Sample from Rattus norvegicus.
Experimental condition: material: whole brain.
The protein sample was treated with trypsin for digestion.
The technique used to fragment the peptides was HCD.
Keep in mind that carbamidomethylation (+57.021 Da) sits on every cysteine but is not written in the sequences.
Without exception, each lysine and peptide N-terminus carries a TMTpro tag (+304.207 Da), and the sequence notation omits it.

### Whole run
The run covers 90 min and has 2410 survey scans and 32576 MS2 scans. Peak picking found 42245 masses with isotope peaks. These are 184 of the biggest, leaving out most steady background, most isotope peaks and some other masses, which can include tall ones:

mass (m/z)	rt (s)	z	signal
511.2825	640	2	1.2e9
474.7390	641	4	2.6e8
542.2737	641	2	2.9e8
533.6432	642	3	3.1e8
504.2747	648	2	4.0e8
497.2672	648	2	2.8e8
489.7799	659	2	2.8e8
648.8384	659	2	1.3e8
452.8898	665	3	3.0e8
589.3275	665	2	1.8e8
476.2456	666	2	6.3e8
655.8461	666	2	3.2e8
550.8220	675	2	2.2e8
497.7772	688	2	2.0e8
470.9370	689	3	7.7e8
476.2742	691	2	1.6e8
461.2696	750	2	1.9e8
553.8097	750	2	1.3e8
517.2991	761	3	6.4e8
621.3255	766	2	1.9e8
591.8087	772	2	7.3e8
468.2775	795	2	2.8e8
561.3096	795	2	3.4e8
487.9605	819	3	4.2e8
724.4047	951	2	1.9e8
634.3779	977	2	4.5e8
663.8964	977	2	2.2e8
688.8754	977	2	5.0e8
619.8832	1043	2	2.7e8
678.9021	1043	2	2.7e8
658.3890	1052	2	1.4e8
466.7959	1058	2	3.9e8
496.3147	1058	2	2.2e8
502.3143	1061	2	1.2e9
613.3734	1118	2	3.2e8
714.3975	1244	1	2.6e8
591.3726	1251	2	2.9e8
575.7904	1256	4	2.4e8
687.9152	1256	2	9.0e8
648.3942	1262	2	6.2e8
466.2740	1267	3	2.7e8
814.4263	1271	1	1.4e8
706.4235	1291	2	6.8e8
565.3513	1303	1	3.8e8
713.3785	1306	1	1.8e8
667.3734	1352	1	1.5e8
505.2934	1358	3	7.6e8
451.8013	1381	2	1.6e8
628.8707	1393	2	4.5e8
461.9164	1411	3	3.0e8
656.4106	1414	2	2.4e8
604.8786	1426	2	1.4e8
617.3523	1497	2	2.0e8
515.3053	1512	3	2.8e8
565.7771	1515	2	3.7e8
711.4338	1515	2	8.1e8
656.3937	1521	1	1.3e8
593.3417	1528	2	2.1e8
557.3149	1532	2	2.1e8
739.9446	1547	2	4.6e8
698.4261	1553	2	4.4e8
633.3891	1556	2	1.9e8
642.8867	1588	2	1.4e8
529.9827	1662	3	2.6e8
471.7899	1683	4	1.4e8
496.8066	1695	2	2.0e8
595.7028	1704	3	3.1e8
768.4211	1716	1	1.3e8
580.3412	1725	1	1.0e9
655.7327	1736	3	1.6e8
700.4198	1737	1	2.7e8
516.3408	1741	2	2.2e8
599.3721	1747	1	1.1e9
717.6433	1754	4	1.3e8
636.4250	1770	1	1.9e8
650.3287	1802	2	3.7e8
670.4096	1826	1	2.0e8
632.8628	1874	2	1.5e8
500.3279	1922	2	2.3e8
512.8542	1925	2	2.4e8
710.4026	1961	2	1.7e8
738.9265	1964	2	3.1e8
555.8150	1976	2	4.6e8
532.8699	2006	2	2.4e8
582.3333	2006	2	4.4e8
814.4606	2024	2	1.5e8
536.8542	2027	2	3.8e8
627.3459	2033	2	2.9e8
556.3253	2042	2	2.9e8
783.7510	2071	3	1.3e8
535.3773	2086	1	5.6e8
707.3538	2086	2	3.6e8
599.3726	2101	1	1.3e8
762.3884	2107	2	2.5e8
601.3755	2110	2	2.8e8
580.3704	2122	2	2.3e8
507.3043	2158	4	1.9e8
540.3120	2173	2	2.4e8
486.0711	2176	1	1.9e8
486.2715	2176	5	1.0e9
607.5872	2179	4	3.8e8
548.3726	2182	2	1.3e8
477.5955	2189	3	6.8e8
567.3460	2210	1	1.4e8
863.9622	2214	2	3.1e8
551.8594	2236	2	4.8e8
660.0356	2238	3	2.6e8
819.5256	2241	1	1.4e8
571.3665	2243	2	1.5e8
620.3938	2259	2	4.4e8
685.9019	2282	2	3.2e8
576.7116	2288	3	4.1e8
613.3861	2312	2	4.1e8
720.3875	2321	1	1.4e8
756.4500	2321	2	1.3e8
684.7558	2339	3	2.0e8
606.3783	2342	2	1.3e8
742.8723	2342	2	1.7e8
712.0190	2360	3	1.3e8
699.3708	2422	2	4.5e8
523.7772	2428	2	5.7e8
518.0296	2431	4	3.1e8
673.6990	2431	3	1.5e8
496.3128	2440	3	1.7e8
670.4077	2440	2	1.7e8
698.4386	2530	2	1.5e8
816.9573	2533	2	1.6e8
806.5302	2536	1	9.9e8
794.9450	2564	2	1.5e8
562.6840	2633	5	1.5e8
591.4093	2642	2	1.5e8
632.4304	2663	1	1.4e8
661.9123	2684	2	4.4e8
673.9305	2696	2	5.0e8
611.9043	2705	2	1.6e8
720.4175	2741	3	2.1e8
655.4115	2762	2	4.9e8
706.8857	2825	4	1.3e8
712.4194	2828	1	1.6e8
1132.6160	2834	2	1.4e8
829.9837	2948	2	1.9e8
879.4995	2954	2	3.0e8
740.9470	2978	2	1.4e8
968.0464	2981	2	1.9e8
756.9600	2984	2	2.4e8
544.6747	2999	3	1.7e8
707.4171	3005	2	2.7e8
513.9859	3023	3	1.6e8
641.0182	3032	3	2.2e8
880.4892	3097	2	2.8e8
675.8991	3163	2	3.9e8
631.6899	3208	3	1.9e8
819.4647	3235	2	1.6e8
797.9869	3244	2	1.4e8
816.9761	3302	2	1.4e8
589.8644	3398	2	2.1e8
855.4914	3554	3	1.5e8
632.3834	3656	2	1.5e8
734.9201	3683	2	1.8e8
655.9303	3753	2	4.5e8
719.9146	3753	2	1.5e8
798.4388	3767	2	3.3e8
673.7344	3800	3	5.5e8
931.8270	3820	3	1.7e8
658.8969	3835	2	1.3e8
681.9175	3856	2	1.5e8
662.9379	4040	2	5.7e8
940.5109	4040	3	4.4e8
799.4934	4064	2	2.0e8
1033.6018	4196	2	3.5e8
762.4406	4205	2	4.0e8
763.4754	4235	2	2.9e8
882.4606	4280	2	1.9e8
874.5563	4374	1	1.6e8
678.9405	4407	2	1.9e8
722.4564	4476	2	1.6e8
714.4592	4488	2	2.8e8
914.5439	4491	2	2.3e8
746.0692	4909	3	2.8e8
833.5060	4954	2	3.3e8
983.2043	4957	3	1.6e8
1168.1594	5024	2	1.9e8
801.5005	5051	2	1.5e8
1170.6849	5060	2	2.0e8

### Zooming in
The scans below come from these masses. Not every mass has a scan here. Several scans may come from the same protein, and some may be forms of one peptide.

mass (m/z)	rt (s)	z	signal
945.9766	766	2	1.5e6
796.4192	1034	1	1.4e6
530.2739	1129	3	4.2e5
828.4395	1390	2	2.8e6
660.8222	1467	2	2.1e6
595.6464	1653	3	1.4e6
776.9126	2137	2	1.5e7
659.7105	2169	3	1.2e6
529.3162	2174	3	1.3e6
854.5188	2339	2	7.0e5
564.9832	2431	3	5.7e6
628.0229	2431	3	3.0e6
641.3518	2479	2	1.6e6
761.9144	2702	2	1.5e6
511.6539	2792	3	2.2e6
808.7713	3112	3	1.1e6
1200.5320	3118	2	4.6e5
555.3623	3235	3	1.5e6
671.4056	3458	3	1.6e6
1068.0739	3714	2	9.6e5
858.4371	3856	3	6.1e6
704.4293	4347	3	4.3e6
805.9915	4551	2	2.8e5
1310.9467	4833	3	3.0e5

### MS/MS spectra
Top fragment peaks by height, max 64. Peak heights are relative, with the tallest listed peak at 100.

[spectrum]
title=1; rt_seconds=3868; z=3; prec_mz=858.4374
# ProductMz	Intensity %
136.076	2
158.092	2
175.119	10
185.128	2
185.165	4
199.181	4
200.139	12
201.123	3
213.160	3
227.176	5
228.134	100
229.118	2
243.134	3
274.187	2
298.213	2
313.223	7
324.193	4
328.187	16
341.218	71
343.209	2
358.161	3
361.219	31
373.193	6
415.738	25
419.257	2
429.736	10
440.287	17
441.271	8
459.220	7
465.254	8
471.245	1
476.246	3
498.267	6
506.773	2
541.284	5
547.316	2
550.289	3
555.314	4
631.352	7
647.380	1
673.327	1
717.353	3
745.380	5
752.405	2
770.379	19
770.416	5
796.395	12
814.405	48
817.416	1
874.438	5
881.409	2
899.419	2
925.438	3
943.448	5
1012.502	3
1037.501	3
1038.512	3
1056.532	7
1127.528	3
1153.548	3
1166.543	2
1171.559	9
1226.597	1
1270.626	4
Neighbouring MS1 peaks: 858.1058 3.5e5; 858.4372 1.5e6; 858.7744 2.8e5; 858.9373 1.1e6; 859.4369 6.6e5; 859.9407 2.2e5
Matched peaks:
136.08 → Imm-Y
158.09 → y(1)-NH3
175.12 → y(1)
419.26 → b(1)
547.32 → b(2)
631.35 → y(6)
745.38 → b(4)-CH4SO
817.42 → y(8)
874.44 → y(9)
1037.50 → y(10)
1038.51 → y(10) 13C
1166.54 → y(11)
Interpretation: NQM(ox)DIATSLLEYGADANAVTR, probability 90%
From: Ankyrin 3 (Ank3, A0ABK0M8U1)

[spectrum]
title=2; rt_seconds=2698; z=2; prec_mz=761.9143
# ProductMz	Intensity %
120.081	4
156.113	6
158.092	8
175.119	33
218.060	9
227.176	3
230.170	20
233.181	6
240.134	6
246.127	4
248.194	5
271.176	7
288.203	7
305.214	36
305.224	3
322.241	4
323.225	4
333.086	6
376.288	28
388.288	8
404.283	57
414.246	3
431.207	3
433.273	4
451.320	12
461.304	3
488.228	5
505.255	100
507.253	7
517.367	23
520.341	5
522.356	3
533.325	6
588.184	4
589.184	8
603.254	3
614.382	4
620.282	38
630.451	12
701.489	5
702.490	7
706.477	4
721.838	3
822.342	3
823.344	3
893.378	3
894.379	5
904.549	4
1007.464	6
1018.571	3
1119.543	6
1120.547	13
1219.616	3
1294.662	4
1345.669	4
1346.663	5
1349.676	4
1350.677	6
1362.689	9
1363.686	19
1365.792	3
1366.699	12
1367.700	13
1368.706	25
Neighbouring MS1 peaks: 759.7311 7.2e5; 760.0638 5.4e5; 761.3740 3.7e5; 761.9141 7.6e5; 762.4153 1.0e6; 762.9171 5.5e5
Matched peaks:
158.09 → y(1)-NH3
175.12 → y(1)
218.06 → int GC
227.18 → int IL
271.18 → y(2)-NH3
288.20 → y(2)
305.21 → intact tag
333.09 → int DGC
376.29 → a(1)
404.28 → b(1)
431.21 → y(3)-NH3
488.23 → y(4)-NH3
505.26 → y(4)
517.37 → b(2)
603.25 → y(5)-NH3
620.28 → y(5)
630.45 → b(3)
701.49 → b(4)
822.34 → y(7)
893.38 → y(8)
1018.57 → b(7)
1119.54 → y(10)
Interpretation: VILASDDGCIR, probability 99%
From: WD repeat domain 11 (Wdr11, A0A8I6ACB1)

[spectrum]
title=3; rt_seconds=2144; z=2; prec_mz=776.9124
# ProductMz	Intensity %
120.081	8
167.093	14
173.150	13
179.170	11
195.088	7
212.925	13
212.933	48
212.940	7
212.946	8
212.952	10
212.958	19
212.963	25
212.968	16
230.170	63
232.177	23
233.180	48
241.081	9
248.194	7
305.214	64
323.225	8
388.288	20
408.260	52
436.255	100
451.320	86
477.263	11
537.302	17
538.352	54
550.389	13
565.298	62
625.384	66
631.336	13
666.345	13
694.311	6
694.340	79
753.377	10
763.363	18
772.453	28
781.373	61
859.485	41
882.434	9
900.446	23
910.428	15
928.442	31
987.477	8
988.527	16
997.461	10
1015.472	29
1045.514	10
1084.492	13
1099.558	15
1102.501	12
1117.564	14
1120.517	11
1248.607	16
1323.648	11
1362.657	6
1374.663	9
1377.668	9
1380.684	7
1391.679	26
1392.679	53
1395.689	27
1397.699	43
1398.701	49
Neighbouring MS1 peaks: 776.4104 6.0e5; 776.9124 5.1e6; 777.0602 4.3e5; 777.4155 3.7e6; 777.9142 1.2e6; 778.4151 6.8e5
Matched peaks:
120.08 → Imm-F
305.21 → intact tag
408.26 → a(1)
436.26 → b(1)
451.32 → y(1)
537.30 → a(2)
538.35 → y(2)
565.30 → b(2)
625.38 → y(3)
666.35 → a(3)
694.34 → b(3)
753.38 → a(4)
763.36 → b(4)-H2O
772.45 → y(4)
781.37 → b(4)
859.49 → y(5)
900.45 → a(5)
910.43 → b(5)-H2O
928.44 → b(5)
987.48 → a(6)
988.53 → y(6)
997.46 → b(6)-H2O
1015.47 → b(6)
1084.49 → b(7)-H2O
1099.56 → y(7)-H2O
1102.50 → b(7)
1117.56 → y(7)
Interpretation: MEESFSSK, probability 99%
From: Lamina-associated polypeptide 2, isoform beta (Tmpo, Q62733)

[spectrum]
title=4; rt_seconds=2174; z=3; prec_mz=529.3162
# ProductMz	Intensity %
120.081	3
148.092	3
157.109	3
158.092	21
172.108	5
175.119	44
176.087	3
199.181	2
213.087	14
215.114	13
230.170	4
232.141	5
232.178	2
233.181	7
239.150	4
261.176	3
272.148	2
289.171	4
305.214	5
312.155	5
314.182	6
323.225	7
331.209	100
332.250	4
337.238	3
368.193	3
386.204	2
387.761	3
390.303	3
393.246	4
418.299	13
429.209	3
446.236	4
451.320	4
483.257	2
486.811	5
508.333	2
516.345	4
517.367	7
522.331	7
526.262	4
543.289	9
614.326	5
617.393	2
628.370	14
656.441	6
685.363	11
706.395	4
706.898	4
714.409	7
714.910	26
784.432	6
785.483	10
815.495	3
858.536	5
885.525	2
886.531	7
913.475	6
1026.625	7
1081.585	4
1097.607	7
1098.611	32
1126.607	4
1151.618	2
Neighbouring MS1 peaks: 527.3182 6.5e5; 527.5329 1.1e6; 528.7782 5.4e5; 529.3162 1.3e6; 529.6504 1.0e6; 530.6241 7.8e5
Matched peaks:
157.11 → y(1)-H2O
158.09 → y(1)-NH3
175.12 → y(1)
213.09 → int PD
215.11 → y(2)-NH3
232.14 → y(2)
272.15 → y(5) 2+
305.21 → intact tag
312.16 → int PDV
314.18 → y(3)-NH3
331.21 → y(3)
337.24 → b(3) 2+
390.30 → a(1)
393.25 → b(4)-NH3 2+
418.30 → b(1)
429.21 → y(4)-NH3
446.24 → y(4)
486.81 → b(6) 2+
517.37 → b(2)
522.33 → b(7) 2+
526.26 → y(5)-NH3
543.29 → y(5)
614.33 → y(6)
628.37 → b(9) 2+
656.44 → b(3)-NH3
685.36 → y(7)
784.43 → y(8)
785.48 → b(4)-NH3
913.48 → y(9)
1026.63 → b(7)-NH3
1151.62 → y(11)-NH3
Interpretation: LVREVAAPDVGR, probability 99%
From: Flotillin-2 (Flot2, Q9Z2S9)

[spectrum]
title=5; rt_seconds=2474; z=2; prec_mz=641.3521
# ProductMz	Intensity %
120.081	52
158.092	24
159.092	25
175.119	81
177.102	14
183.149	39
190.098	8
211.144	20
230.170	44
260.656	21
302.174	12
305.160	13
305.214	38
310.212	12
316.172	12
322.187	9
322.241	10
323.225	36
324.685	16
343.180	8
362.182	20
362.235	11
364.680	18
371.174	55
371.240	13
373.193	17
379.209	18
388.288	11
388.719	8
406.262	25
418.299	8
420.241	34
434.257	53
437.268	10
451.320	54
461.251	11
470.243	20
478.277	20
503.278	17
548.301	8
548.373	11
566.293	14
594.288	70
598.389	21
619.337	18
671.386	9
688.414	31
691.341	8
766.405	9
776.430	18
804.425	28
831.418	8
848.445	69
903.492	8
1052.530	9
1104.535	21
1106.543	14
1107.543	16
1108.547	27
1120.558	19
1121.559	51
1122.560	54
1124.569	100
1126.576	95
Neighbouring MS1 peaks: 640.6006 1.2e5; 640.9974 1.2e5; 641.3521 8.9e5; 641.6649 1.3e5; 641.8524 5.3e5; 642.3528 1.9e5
Matched peaks:
120.08 → Imm-F
158.09 → y(1)-NH3
175.12 → y(1)
305.16 → y(2)-NH3
305.21 → intact tag
310.21 → int PIV
322.19 → y(2)
362.18 → y(3)-NH3
371.17 → int CPI
379.21 → y(3)
406.26 → a(1)
434.26 → b(1)
461.25 → y(4)-NH3
470.24 → int CPIV
478.28 → y(4)
566.29 → a(2)
594.29 → b(2)
671.39 → y(6)-NH3
688.41 → y(6)
691.34 → b(3)
776.43 → a(4)
804.43 → b(4)
831.42 → y(7)-NH3
848.45 → y(7)
903.49 → b(5)
Interpretation: ECPIVGFR, probability 99%
From: Utrophin (Utrn, G3V7L1)

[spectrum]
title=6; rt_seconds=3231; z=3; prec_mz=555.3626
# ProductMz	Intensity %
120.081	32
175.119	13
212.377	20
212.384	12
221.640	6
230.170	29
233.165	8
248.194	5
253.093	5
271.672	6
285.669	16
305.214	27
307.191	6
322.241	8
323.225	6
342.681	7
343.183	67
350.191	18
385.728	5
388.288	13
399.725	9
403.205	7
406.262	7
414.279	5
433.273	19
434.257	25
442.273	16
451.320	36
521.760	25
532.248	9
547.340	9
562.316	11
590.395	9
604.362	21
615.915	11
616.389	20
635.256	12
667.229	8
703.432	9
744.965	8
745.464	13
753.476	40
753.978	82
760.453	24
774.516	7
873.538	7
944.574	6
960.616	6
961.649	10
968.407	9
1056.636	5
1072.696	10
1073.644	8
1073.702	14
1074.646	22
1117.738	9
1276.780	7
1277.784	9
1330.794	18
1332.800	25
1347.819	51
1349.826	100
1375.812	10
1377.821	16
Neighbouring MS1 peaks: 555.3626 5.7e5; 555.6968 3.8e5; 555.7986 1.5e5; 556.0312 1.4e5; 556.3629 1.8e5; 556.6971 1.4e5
Matched peaks:
305.21 → intact tag
406.26 → a(1)
434.26 → b(1)
451.32 → y(1)
547.34 → b(2)
590.40 → y(2)-NH3
604.36 → b(3)
615.92 → y(9) 2+
703.43 → b(4)
760.45 → b(5)
774.52 → y(4)-NH3
873.54 → b(6)
944.57 → b(7)
961.65 → y(6)
1117.74 → y(8)
Interpretation: ELGVGLALRK, probability 99%
From: Fatty acid-binding protein 5 (Fabp5, P55053)

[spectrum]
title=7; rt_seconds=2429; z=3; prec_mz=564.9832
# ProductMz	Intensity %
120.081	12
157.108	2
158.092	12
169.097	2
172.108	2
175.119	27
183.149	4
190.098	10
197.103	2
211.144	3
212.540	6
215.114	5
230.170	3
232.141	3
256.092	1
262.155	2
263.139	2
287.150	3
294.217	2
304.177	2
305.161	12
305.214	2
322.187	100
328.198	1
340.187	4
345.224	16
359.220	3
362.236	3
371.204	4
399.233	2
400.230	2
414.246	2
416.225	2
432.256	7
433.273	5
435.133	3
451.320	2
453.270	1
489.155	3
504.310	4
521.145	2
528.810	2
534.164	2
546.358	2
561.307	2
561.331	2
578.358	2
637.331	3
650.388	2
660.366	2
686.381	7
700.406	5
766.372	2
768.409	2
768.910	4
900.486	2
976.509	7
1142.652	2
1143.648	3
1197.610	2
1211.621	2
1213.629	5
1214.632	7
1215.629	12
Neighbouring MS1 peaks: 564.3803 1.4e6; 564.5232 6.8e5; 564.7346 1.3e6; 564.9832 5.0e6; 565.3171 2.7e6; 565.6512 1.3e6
Matched peaks:
120.08 → Imm-F
157.11 → y(1)-H2O
158.09 → y(1)-NH3
175.12 → y(1)
183.15 → int PL-CO
211.14 → int PL
304.18 → y(2)-H2O
305.16 → y(2)-NH3
305.21 → intact tag
322.19 → y(2)
340.19 → int PLE
359.22 → b(5) 2+
362.24 → b(1)
399.23 → b(6)-NH3 2+
433.27 → b(2)
453.27 → int PLEL
504.31 → b(3)
528.81 → b(8) 2+
561.33 → b(4)
637.33 → y(5)
686.38 → b(11) 2+
700.41 → b(5)-NH3
766.37 → y(6)
976.51 → y(8)
Interpretation: GAAGRPLELSDFR, probability 99%
From: Lamina-associated polypeptide 2, isoform beta (Tmpo, Q62733)

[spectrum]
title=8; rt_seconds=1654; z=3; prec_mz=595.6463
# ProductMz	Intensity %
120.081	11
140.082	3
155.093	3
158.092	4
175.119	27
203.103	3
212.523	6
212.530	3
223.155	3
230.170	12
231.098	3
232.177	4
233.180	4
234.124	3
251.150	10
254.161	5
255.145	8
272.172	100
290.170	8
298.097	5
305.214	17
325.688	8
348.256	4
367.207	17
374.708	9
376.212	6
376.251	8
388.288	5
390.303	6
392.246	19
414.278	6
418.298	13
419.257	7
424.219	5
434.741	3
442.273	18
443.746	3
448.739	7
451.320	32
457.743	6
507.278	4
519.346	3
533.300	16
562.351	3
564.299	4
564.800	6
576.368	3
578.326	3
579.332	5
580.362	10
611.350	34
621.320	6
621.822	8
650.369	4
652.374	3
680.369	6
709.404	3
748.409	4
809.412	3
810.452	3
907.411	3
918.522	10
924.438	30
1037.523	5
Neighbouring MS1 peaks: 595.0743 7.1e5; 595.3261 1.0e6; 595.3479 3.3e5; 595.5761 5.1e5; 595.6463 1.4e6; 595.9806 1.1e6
Matched peaks:
120.08 → Imm-F
305.21 → intact tag
374.71 → y(3) 2+
419.26 → b(1)
451.32 → y(1)
533.30 → b(2)
611.35 → y(2)
652.37 → a(3)
680.37 → b(3)
748.41 → y(3)
809.41 → b(4)
907.41 → b(5)-NH3
924.44 → b(5)
1037.52 → b(6)
Interpretation: NNFEDLHCK, probability 98%
From: RAB GTPase activating protein 1-like (Rabgap1l, A0A8I6AXS5)

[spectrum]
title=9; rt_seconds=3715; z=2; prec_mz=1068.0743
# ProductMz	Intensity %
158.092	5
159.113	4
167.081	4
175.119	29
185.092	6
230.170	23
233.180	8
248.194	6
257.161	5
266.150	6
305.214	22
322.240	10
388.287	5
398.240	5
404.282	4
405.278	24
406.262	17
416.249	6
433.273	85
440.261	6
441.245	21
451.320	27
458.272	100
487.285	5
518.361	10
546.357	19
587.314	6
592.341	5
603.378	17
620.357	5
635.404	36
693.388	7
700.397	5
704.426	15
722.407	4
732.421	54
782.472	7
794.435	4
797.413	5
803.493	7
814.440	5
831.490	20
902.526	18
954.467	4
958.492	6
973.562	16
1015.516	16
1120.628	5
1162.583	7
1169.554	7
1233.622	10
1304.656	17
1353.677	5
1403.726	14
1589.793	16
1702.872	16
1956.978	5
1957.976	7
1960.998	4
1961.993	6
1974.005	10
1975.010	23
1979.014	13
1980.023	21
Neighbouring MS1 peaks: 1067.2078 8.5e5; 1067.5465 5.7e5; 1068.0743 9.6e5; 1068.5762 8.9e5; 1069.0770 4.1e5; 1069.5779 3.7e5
Matched peaks:
158.09 → y(1)-NH3
167.08 → int PS-H2O
175.12 → y(1)
185.09 → int PS
257.16 → y(2)-NH3
305.21 → intact tag
405.28 → a(1)
433.27 → b(1)
440.26 → y(4)-H2O
441.25 → y(4)-NH3
458.27 → y(4)
518.36 → a(2)
546.36 → b(2)
587.31 → y(5)
603.38 → b(3)
700.40 → y(6)
704.43 → a(4)
732.42 → b(4)
797.41 → y(7)-NH3
803.49 → a(5)
814.44 → y(7)
831.49 → b(5)
902.53 → b(6)
958.49 → y(9)
973.56 → b(7)
1015.52 → y(10)
1120.63 → b(8)
1162.58 → y(11)
1233.62 → y(12)
1304.66 → y(13)
1403.73 → y(14)
1589.79 → y(16)
1702.87 → y(17)
Interpretation: QLGEVAAFGGSNIEPSVR, probability 99%
From: Utrophin (Utrn, G3V7L1)

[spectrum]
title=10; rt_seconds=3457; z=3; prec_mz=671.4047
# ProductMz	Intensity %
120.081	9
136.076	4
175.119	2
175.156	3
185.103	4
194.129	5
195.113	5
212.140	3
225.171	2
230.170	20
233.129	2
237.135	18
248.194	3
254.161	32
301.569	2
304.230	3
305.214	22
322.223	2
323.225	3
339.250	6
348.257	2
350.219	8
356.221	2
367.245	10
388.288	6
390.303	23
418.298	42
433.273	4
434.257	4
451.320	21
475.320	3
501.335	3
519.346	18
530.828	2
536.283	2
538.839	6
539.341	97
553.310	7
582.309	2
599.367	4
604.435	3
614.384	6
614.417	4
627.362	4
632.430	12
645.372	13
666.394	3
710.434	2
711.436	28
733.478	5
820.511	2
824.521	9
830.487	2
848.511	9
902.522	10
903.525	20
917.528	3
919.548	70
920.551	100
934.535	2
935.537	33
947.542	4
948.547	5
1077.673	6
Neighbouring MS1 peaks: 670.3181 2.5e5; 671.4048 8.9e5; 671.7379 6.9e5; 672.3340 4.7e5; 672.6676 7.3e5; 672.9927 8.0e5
Matched peaks:
136.08 → Imm-Y
254.16 → int PR
305.21 → intact tag
356.22 → y(3) 2+
367.25 → int PRL
390.30 → a(1)
418.30 → b(1)
451.32 → y(1)
501.34 → b(2)-H2O
519.35 → b(2)
530.83 → y(6)-NH3 2+
539.34 → y(6) 2+
604.44 → a(3)
614.38 → y(2)
614.42 → b(3)-H2O
627.36 → int PRLPY
632.43 → b(3)
711.44 → y(3)
733.48 → b(4)
820.51 → b(5)
824.52 → y(4)
917.53 → b(6)-H2O
935.54 → b(6)
1077.67 → y(6)
Interpretation: ITLTSDPRLPYK, probability 99%
From: Ubiquitin-fold modifier 1 (Ufm1, Q5BJP3)

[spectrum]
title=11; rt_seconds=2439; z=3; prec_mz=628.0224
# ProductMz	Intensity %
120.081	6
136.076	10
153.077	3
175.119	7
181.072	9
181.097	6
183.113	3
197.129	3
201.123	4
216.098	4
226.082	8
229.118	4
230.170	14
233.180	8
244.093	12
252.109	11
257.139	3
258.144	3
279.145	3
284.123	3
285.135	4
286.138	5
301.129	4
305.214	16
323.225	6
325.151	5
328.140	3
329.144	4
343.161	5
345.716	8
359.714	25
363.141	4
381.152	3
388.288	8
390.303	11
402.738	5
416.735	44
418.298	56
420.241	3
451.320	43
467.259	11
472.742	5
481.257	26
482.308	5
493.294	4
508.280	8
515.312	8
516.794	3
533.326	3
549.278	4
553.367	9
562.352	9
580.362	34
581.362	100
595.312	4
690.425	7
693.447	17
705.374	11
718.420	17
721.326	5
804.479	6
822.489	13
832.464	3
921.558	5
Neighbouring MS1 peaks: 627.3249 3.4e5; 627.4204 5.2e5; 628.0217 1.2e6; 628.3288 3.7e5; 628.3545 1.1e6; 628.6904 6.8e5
Matched peaks:
136.08 → Imm-Y
201.12 → int EV-CO
216.10 → int NE-CO
226.08 → int NE-H2O
229.12 → int EV
244.09 → int NE
252.11 → int HN
301.13 → int YH
305.21 → intact tag
325.15 → int NEV-H2O
343.16 → int NEV
359.71 → b(3) 2+
363.14 → int HNE-H2O
381.15 → int HNE
390.30 → a(1)
402.74 → y(4)-H2O 2+
416.74 → b(4) 2+
418.30 → b(1)
451.32 → y(1)
472.74 → b(5)-NH3 2+
481.26 → b(5) 2+
516.79 → y(6)-H2O 2+
553.37 → a(2)
562.35 → y(2)-H2O
580.36 → y(2)
581.36 → b(2)
595.31 → b(7) 2+
690.43 → a(3)
693.45 → y(3)
718.42 → b(3)
804.48 → y(4)-H2O
822.49 → y(4)
832.46 → b(4)
921.56 → y(5)
Interpretation: LYHNEVEIEK, probability 99%
From: Structural maintenance of chromosomes protein 1A (Smc1a, Q9Z1M9)

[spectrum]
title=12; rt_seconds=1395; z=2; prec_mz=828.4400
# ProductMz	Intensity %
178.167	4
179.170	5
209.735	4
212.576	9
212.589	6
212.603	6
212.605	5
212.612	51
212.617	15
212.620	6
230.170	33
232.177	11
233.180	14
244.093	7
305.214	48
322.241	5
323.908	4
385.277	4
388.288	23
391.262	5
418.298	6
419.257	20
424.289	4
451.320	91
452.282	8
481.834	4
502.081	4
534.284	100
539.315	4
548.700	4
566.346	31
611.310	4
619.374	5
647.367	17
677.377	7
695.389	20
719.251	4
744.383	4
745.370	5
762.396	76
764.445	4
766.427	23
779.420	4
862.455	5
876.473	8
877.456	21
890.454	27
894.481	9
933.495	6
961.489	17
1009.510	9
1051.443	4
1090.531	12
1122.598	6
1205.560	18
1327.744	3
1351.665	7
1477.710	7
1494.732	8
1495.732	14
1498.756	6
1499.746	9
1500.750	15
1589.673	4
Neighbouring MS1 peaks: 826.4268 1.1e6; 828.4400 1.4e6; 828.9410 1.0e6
Matched peaks:
244.09 → int DQ
305.21 → intact tag
391.26 → a(1)
419.26 → b(1)
451.32 → y(1)
534.28 → b(2)
566.35 → y(2)
619.37 → a(3)
647.37 → b(3)
677.38 → y(3)-H2O
695.39 → y(3)
744.38 → b(4)-H2O
745.37 → b(4)-NH3
762.40 → b(4)
766.43 → y(4)
862.46 → a(5)
876.47 → y(5)-H2O
877.46 → y(5)-NH3
890.45 → b(5)
894.48 → y(5)
933.50 → a(6)
961.49 → b(6)
1009.51 → y(6)
1090.53 → b(7)
1122.60 → y(7)
1205.56 → b(8)
Interpretation: NDLDQAEDK, probability 99%
From: RAB GTPase activating protein 1-like (Rabgap1l, A0A8I6AXS5)

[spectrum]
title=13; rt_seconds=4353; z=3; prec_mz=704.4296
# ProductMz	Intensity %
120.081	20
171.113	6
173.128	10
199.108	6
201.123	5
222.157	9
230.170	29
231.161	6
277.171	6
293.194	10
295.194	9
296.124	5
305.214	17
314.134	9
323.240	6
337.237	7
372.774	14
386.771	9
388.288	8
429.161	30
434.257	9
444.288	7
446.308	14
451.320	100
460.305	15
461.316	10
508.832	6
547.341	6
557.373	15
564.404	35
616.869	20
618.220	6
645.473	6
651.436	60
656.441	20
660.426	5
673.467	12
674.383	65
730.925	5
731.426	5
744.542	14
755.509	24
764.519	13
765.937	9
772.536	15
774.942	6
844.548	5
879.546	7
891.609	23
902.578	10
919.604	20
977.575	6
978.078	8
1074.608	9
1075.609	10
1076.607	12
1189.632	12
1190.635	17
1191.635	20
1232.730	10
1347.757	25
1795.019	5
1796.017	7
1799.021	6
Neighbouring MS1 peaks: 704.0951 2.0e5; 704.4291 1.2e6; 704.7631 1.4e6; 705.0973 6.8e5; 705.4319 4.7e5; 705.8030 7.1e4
Matched peaks:
120.08 → Imm-F
171.11 → int PT-CO
173.13 → int IS-CO
199.11 → int PT
201.12 → int IS
231.16 → b(1) 2+
296.12 → int PTD-H2O
305.21 → intact tag
314.13 → int PTD
337.24 → b(3) 2+
386.77 → b(4) 2+
429.16 → int PTDD
451.32 → y(1)
460.31 → b(5) 2+
461.32 → b(1)
508.83 → b(6) 2+
557.37 → b(2)-NH3
564.40 → y(2)
616.87 → b(8) 2+
645.47 → a(3)
651.44 → y(3)
656.44 → b(3)-NH3
673.47 → b(3)
674.38 → b(9) 2+
730.93 → b(10) 2+
731.43 → b(10) 2+ 13C
744.54 → a(4)
755.51 → b(4)-NH3
764.52 → y(4)
772.54 → b(4)
879.55 → y(5)
891.61 → a(5)
902.58 → b(5)-NH3
919.60 → b(5)
1232.73 → b(8)
1347.76 → b(9)
Interpretation: RLVVFPTDDISLK, probability 99%
From: Neural cell adhesion molecule L1 (L1cam, Q05695)

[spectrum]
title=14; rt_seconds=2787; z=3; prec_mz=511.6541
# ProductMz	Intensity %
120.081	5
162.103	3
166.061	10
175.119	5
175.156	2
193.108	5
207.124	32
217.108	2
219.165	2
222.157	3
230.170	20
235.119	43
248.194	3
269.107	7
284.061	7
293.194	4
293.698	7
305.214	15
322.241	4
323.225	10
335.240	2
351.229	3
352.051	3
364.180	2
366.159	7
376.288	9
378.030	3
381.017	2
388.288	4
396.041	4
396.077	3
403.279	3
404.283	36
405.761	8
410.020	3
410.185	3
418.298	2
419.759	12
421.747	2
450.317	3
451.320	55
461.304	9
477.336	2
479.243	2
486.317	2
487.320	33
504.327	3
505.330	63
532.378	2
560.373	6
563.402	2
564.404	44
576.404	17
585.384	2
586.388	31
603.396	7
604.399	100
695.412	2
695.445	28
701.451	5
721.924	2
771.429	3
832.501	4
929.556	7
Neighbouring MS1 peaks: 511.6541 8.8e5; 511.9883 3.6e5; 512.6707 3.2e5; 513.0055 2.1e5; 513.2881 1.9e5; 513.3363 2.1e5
Matched peaks:
207.12 → int PH-CO
235.12 → int PH
269.11 → int HM
305.21 → intact tag
366.16 → int PHM
376.29 → a(1)
404.28 → b(1)
419.76 → b(5) 2+
451.32 → y(1)
477.34 → a(2)
479.24 → int PHMI
487.32 → b(2)-H2O
505.33 → b(2)
564.40 → y(2)
576.40 → a(3)
586.39 → b(3)-H2O
604.40 → b(3)
695.45 → y(3)
701.45 → b(4)
832.50 → y(4)
929.56 → y(5)
Interpretation: VTVPHMIK, probability 99%
From: Ras-specific guanine nucleotide-releasing factor 2 (Rasgrf2, Q99JE4)

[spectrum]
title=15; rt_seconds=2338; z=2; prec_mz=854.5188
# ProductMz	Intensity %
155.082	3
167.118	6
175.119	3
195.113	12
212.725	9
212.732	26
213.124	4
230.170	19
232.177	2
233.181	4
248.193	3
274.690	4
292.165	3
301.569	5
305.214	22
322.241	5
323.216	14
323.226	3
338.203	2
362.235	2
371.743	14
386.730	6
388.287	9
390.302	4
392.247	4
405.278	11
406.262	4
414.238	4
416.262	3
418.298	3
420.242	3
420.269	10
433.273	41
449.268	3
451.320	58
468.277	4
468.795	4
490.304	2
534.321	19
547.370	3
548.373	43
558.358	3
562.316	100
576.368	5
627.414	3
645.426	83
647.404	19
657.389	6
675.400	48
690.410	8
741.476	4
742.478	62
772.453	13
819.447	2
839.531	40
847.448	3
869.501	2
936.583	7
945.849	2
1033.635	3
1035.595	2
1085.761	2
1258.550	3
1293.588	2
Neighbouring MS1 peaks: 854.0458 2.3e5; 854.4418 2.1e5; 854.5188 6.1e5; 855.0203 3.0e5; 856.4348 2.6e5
Matched peaks:
167.12 → int PP-CO
195.11 → int PP
292.17 → int PPP
305.21 → intact tag
405.28 → a(1)
420.27 → y(5) 2+
433.27 → b(1)
451.32 → y(1)
468.80 → y(6) 2+
534.32 → a(2)
548.37 → y(2)
562.32 → b(2)
627.41 → y(3)-H2O
645.43 → y(3)
647.40 → a(3)
657.39 → b(3)-H2O
675.40 → b(3)
742.48 → y(4)
772.45 → b(4)
839.53 → y(5)
869.50 → b(5)
936.58 → y(6)
1033.64 → y(7)
Interpretation: QELPPPPPPK, probability 99%
From: Utrophin (Utrn, G3V7L1)

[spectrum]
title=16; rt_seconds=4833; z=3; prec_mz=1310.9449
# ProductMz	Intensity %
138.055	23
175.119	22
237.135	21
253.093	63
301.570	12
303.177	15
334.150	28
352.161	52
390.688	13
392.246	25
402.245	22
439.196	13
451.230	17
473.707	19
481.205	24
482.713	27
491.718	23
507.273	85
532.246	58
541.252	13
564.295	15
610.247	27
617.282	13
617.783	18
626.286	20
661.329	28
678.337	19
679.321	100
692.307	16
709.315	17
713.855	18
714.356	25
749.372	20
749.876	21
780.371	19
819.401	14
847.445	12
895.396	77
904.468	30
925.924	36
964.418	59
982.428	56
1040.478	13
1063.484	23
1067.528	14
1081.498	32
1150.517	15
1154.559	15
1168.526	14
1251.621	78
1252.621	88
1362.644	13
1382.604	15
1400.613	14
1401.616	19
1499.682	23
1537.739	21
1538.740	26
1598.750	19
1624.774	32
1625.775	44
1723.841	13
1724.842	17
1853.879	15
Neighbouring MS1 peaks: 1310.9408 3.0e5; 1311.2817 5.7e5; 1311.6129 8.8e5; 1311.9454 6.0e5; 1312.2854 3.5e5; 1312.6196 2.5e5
Matched peaks:
175.12 → y(1)
237.14 → int VH
253.09 → int HD
303.18 → y(2)
352.16 → int VHD
392.25 → b(1)
402.25 → y(3)
451.23 → int VVHD
481.21 → int HDVE
507.27 → b(2)
564.30 → b(3)
679.32 → b(4)
780.37 → b(5)
847.45 → y(8)
895.40 → b(6)
904.47 → y(9)
925.92 → b(15) 2+
964.42 → b(7)-H2O
982.43 → b(7)
1063.48 → b(8)-H2O
1067.53 → y(10)
1081.50 → b(8)
1150.52 → b(9)-H2O
1154.56 → y(11)
1168.53 → b(9)
1251.62 → y(12)
1252.62 → y(12) 13C
1362.64 → y(13)-NH3
1382.60 → b(11)-H2O
1400.61 → b(11)
1401.62 → b(11) 13C
1499.68 → b(12)
1537.74 → y(15)
1538.74 → y(15) 13C
1598.75 → b(13)
1624.77 → y(16)
1625.78 → y(16) 13C
1723.84 → y(17)
1724.84 → y(17) 13C
Interpretation: SDGDTDSVSTMVVHDVEEVSGTQPSYGGGTMVVQR, probability 99%
From: Misshapen-like kinase 1 (Mink1, F1LP90)

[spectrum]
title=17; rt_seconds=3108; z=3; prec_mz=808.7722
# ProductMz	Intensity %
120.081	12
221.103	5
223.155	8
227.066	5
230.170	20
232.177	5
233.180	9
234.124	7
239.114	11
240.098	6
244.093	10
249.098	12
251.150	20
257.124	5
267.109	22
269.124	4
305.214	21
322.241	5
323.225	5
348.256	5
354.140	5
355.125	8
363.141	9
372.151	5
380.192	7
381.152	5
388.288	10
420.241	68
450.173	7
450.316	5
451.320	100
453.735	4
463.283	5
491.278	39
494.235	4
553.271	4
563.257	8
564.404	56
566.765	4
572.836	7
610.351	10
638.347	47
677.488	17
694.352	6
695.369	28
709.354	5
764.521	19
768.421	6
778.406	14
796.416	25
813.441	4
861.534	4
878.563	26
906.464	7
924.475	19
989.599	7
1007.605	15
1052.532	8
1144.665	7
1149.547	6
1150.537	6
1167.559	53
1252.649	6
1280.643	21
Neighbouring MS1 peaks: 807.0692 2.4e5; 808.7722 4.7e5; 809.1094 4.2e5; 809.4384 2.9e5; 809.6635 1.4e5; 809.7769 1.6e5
Matched peaks:
120.08 → Imm-F
223.16 → int LH-CO
239.11 → int HE-CO
244.09 → int QD
249.10 → int HE-H2O
251.15 → int LH
257.12 → int QQ
267.11 → int HE
305.21 → intact tag
363.14 → int HEN-H2O
372.15 → int QQD
380.19 → int LHE
381.15 → int HEN
420.24 → b(1)
451.32 → y(1)
463.28 → a(2)
491.28 → b(2)
494.24 → int QDLH
564.40 → y(2)
572.84 → y(7) 2+
610.35 → a(3)
638.35 → b(3)
677.49 → y(3)
695.37 → b(4)
709.35 → b(10) 2+
764.52 → y(4)
768.42 → a(5)
778.41 → b(5)-H2O
796.42 → b(5)
861.53 → y(5)-NH3
878.56 → y(5)
906.46 → b(6)-H2O
924.48 → b(6)
989.60 → y(6)-H2O
1007.61 → y(6)
1052.53 → b(7)
1144.67 → y(7)
1149.55 → b(8)-H2O
1150.54 → b(8)-NH3
1167.56 → b(8)
1252.65 → a(9)
1280.64 → b(9)
Interpretation: DAFGTQQDLHENSLLK, probability 99%
From: Family with sequence similarity 13, member C (Fam13c, A0ABK0LGU6)

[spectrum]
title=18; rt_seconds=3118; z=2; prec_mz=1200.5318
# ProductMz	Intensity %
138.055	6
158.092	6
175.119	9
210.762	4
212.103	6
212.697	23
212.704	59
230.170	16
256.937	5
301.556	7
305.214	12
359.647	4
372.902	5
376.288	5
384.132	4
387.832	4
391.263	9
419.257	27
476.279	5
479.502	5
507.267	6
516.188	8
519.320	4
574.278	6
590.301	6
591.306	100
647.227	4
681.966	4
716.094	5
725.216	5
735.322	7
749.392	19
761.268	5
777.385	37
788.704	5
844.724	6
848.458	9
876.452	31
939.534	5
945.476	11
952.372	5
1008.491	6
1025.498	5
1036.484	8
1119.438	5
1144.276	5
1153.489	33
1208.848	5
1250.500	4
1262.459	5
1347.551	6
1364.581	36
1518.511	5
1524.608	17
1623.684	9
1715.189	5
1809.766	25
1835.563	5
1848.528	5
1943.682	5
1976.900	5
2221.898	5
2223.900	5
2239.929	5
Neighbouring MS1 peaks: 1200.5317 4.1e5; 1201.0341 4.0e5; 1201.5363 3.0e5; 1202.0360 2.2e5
Matched peaks:
158.09 → y(1)-NH3
175.12 → y(1)
212.10 → int PN
305.21 → intact tag
391.26 → a(1)
419.26 → b(1)
476.28 → b(2)
507.27 → y(4)
516.19 → int PSCGN
574.28 → b(3)-NH3
591.31 → b(3)
647.23 → int PSCGNM
735.32 → y(6)-NH3
749.39 → a(4)
777.39 → b(4)
848.46 → a(5)
876.45 → b(5)
952.37 → y(8)-NH3
1008.49 → a(6)
1036.48 → b(6)
1153.49 → y(10)
1250.50 → y(11)-NH3
1347.55 → y(12)-NH3
1364.58 → y(12)
1524.61 → y(13)
1623.68 → y(14)
1809.77 → y(15)
Interpretation: NGDWVCPNPSCGNMNFAR, probability 99%
From: TATA-box binding protein associated factor 15 (Taf15, B2RYG5)

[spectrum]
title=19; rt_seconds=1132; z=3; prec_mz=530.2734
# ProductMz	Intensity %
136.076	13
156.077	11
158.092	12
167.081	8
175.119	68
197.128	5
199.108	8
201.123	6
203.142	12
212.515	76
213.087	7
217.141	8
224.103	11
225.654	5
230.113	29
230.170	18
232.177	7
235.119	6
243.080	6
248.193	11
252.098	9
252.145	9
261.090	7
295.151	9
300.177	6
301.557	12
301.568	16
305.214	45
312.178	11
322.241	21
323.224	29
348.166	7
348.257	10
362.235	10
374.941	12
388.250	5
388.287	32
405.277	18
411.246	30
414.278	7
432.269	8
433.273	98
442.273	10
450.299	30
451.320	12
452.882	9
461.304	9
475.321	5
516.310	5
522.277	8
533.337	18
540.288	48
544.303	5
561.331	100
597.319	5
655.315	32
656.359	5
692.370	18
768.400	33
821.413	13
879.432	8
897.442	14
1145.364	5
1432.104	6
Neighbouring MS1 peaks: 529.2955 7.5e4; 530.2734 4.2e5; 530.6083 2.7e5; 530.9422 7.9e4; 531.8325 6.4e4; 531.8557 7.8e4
Matched peaks:
158.09 → y(1)-NH3
175.12 → y(1)
243.08 → int ME-H2O
261.09 → int ME
295.15 → y(2)-NH3
305.21 → intact tag
312.18 → y(2)
405.28 → a(1)
411.25 → y(3)
433.27 → b(1)
522.28 → y(4)-H2O
533.34 → a(2)
540.29 → y(4)
544.30 → b(2)-NH3
561.33 → b(2)
655.32 → y(5)
692.37 → b(3)
768.40 → y(6)
821.41 → b(4)
879.43 → y(7)-H2O
897.44 → y(7)
Interpretation: QQMELDEVHR, probability 99%
From: 5-azacytidine induced gene 1 (Predicted), isoform CRA_a (Cep131, A6HLA8)

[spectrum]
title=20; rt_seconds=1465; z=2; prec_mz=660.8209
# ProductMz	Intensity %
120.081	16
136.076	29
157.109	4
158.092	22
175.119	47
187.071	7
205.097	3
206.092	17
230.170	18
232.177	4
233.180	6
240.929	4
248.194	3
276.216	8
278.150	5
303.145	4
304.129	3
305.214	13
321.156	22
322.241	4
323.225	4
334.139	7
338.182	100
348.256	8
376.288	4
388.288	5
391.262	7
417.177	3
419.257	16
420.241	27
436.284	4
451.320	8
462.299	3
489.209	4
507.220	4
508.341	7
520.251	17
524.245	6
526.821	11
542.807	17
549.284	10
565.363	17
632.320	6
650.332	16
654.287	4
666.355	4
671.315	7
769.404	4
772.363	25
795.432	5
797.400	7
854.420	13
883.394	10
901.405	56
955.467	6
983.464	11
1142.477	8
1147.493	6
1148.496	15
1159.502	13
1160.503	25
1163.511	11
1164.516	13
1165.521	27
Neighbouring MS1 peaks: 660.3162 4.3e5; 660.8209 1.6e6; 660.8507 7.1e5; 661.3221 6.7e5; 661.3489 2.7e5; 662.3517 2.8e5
Matched peaks:
120.08 → Imm-F
136.08 → Imm-Y
157.11 → y(1)-H2O
158.09 → y(1)-NH3
175.12 → y(1)
187.07 → int GE
205.10 → int FG
305.21 → intact tag
321.16 → y(2)-NH3
334.14 → int FGE
338.18 → y(2)
420.24 → b(1)
507.22 → y(4)-NH3
524.25 → y(4)
549.28 → b(2)
632.32 → b(3)-H2O
650.33 → b(3)
654.29 → y(5)-NH3
671.32 → y(5)
769.40 → a(4)
772.36 → y(6)
797.40 → b(4)
854.42 → b(5)
883.39 → y(7)-H2O
901.41 → y(7)
955.47 → a(6)
983.46 → b(6)
Interpretation: DETFGEYR, probability 99%
From: Neural cell adhesion molecule L1 (L1cam, Q05695)

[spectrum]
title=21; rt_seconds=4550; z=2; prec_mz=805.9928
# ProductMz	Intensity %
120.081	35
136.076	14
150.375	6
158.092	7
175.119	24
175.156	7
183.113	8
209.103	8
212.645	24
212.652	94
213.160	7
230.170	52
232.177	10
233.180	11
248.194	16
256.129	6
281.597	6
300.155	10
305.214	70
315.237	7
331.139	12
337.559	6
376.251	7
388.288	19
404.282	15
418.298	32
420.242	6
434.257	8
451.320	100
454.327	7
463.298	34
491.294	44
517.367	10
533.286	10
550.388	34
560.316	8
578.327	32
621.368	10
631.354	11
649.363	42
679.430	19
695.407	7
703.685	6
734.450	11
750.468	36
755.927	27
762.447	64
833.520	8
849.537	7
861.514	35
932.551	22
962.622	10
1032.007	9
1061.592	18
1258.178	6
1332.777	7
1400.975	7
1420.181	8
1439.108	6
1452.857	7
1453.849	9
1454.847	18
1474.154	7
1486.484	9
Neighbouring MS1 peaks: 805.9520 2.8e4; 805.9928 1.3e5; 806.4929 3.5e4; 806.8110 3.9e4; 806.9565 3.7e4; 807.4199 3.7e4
Matched peaks:
213.16 → int LV
300.16 → int VAE
305.21 → intact tag
451.32 → y(1)
463.30 → a(1)
491.29 → b(1)
550.39 → y(2)
560.32 → b(2)-H2O
578.33 → b(2)
621.37 → a(3)
631.35 → b(3)-H2O
649.36 → b(3)
679.43 → y(3)
734.45 → a(4)
750.47 → y(4)
762.45 → b(4)
833.52 → a(5)
849.54 → y(5)
861.51 → b(5)
932.55 → b(6)
962.62 → y(6)
1061.59 → b(7)
Interpretation: WSALVAEVK, probability 99%
From: Utrophin (Utrn, G3V7L1)

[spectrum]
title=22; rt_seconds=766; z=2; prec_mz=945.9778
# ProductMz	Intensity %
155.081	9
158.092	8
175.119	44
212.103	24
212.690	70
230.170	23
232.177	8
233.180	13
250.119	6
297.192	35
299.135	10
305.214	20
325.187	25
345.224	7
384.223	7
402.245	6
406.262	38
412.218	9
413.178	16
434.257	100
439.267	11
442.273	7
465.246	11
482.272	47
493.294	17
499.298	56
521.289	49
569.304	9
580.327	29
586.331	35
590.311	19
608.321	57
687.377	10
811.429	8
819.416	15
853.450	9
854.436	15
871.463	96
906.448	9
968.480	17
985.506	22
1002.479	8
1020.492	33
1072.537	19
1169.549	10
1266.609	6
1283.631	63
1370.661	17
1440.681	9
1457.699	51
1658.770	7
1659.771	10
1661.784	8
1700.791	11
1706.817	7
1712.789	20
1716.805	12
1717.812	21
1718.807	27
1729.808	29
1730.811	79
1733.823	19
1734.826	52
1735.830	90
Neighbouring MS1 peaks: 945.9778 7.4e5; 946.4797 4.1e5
Matched peaks:
155.08 → int PG
158.09 → y(1)-NH3
175.12 → y(1)
212.10 → int PN
299.14 → int SPN
305.21 → intact tag
325.19 → int PGGI
345.22 → y(3)
402.25 → y(4)
406.26 → a(1)
413.18 → int PNSN
434.26 → b(1)
482.27 → y(5)-NH3
493.29 → a(2)
499.30 → y(5)
521.29 → b(2)
569.30 → y(6)-NH3
580.33 → a(3)
586.33 → y(6)
590.31 → b(3)-H2O
608.32 → b(3)
687.38 → y(7)
819.42 → b(5)
853.45 → y(9)-H2O
854.44 → y(9)-NH3
871.46 → y(9)
906.45 → b(6)
968.48 → y(10)-NH3
985.51 → y(10)
1002.48 → b(7)-H2O
1020.49 → b(7)
1072.54 → y(11)
1169.55 → y(12)-NH3
1266.61 → y(13)-NH3
1283.63 → y(13)
1370.66 → y(14)
1440.68 → y(15)-NH3
1457.70 → y(15)
Interpretation: ESSPNSNPSTSPGGIR, probability 99%
From: Protein kinase AMP-activated non-catalytic subunit gamma 2 (Prkag2, A0A140UHX4)

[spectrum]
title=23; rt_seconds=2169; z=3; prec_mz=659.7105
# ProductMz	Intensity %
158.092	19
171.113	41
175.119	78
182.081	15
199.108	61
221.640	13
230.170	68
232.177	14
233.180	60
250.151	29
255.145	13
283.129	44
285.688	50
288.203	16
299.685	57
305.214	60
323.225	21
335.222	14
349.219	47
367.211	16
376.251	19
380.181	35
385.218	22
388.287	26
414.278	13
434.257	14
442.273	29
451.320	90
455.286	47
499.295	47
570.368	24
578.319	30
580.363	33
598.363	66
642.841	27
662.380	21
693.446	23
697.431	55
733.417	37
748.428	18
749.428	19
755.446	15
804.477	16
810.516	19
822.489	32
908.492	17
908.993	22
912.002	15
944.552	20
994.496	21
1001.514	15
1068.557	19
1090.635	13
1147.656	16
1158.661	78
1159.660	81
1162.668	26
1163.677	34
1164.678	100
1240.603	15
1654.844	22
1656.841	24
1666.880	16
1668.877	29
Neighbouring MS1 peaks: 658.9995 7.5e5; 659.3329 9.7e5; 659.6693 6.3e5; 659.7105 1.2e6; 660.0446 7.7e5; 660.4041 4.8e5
Matched peaks:
305.21 → intact tag
451.32 → y(1)
455.29 → b(3) 2+
578.32 → b(5) 2+
580.36 → y(2)
642.84 → b(6) 2+
693.45 → y(3)
804.48 → y(4)-H2O
822.49 → y(4)
1068.56 → y(6)
1240.60 → y(8)
Interpretation: KGDMDELEK, probability 99%
From: Structural maintenance of chromosomes protein 1A (Smc1a, Q9Z1M9)

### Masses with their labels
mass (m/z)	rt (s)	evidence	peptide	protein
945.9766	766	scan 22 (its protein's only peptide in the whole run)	ESSPNSNPSTSPGGIR	Prkag2 (rests on one peptide)
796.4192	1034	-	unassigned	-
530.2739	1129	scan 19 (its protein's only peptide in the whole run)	QQMELDEVHR	Cep131 (rests on one peptide)
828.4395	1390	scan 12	NDLDQAEDK	Rabgap1l
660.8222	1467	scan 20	DETFGEYR	L1cam
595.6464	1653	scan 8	NNFEDLHCK	Rabgap1l
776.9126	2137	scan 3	MEESFSSK	Tmpo
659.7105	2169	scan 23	KGDMDELEK	Smc1a
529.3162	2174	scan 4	LVREVAAPDVGR	Flot2
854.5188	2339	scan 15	QELPPPPPPK	Utrn
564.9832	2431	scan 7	GAAGRPLELSDFR	Tmpo
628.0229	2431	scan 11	LYHNEVEIEK	Smc1a
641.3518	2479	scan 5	ECPIVGFR	Utrn
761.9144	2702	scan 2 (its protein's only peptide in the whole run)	VILASDDGCIR	Wdr11 (rests on one peptide)
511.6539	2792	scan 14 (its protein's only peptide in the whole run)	VTVPHMIK	Rasgrf2 (rests on one peptide)
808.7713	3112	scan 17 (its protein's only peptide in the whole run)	DAFGTQQDLHENSLLK	Fam13c (rests on one peptide)
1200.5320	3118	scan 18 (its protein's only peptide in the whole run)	NGDWVCPNPSCGNMNFAR	Taf15 (rests on one peptide)
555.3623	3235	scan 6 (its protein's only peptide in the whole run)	ELGVGLALRK	Fabp5 (rests on one peptide)
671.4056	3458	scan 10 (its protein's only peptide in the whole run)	ITLTSDPRLPYK	Ufm1 (rests on one peptide)
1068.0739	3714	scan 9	QLGEVAAFGGSNIEPSVR	Utrn
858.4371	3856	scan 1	NQM(ox)DIATSLLEYGADANAVTR	Ank3
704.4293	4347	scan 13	RLVVFPTDDISLK	L1cam
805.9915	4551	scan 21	WSALVAEVK	Utrn
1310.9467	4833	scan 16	SDGDTDSVSTMVVHDVEEVSGTQPSYGGGTMVVQR	Mink1

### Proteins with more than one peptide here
- Scans 3 and 7: 2 peptides of Lamina-associated polypeptide 2, isoform beta (Tmpo, Q62733). These scans cover residues 368-388 of its 452 residues.
- Scans 5, 9, 15 and 21: 4 peptides of Utrophin (Utrn, G3V7L1). These scans cover residues 669-678, 2055-2063, 2991-3008 and 3062-3069 of its 3419 residues.
- Scans 8 and 12: 2 peptides of RAB GTPase activating protein 1-like (Rabgap1l, A0A8I6AXS5). These scans cover residues 658-666 and 844-852 of its 1051 residues.
- Scans 11 and 23: 2 peptides of Structural maintenance of chromosomes protein 1A (Smc1a, Q9Z1M9). These scans cover residues 228-237 and 330-338 of its 1233 residues.
- Scans 13 and 20: 2 peptides of Neural cell adhesion molecule L1 (L1cam, Q05695). These scans cover residues 44-56 and 1172-1179 of its 1259 residues.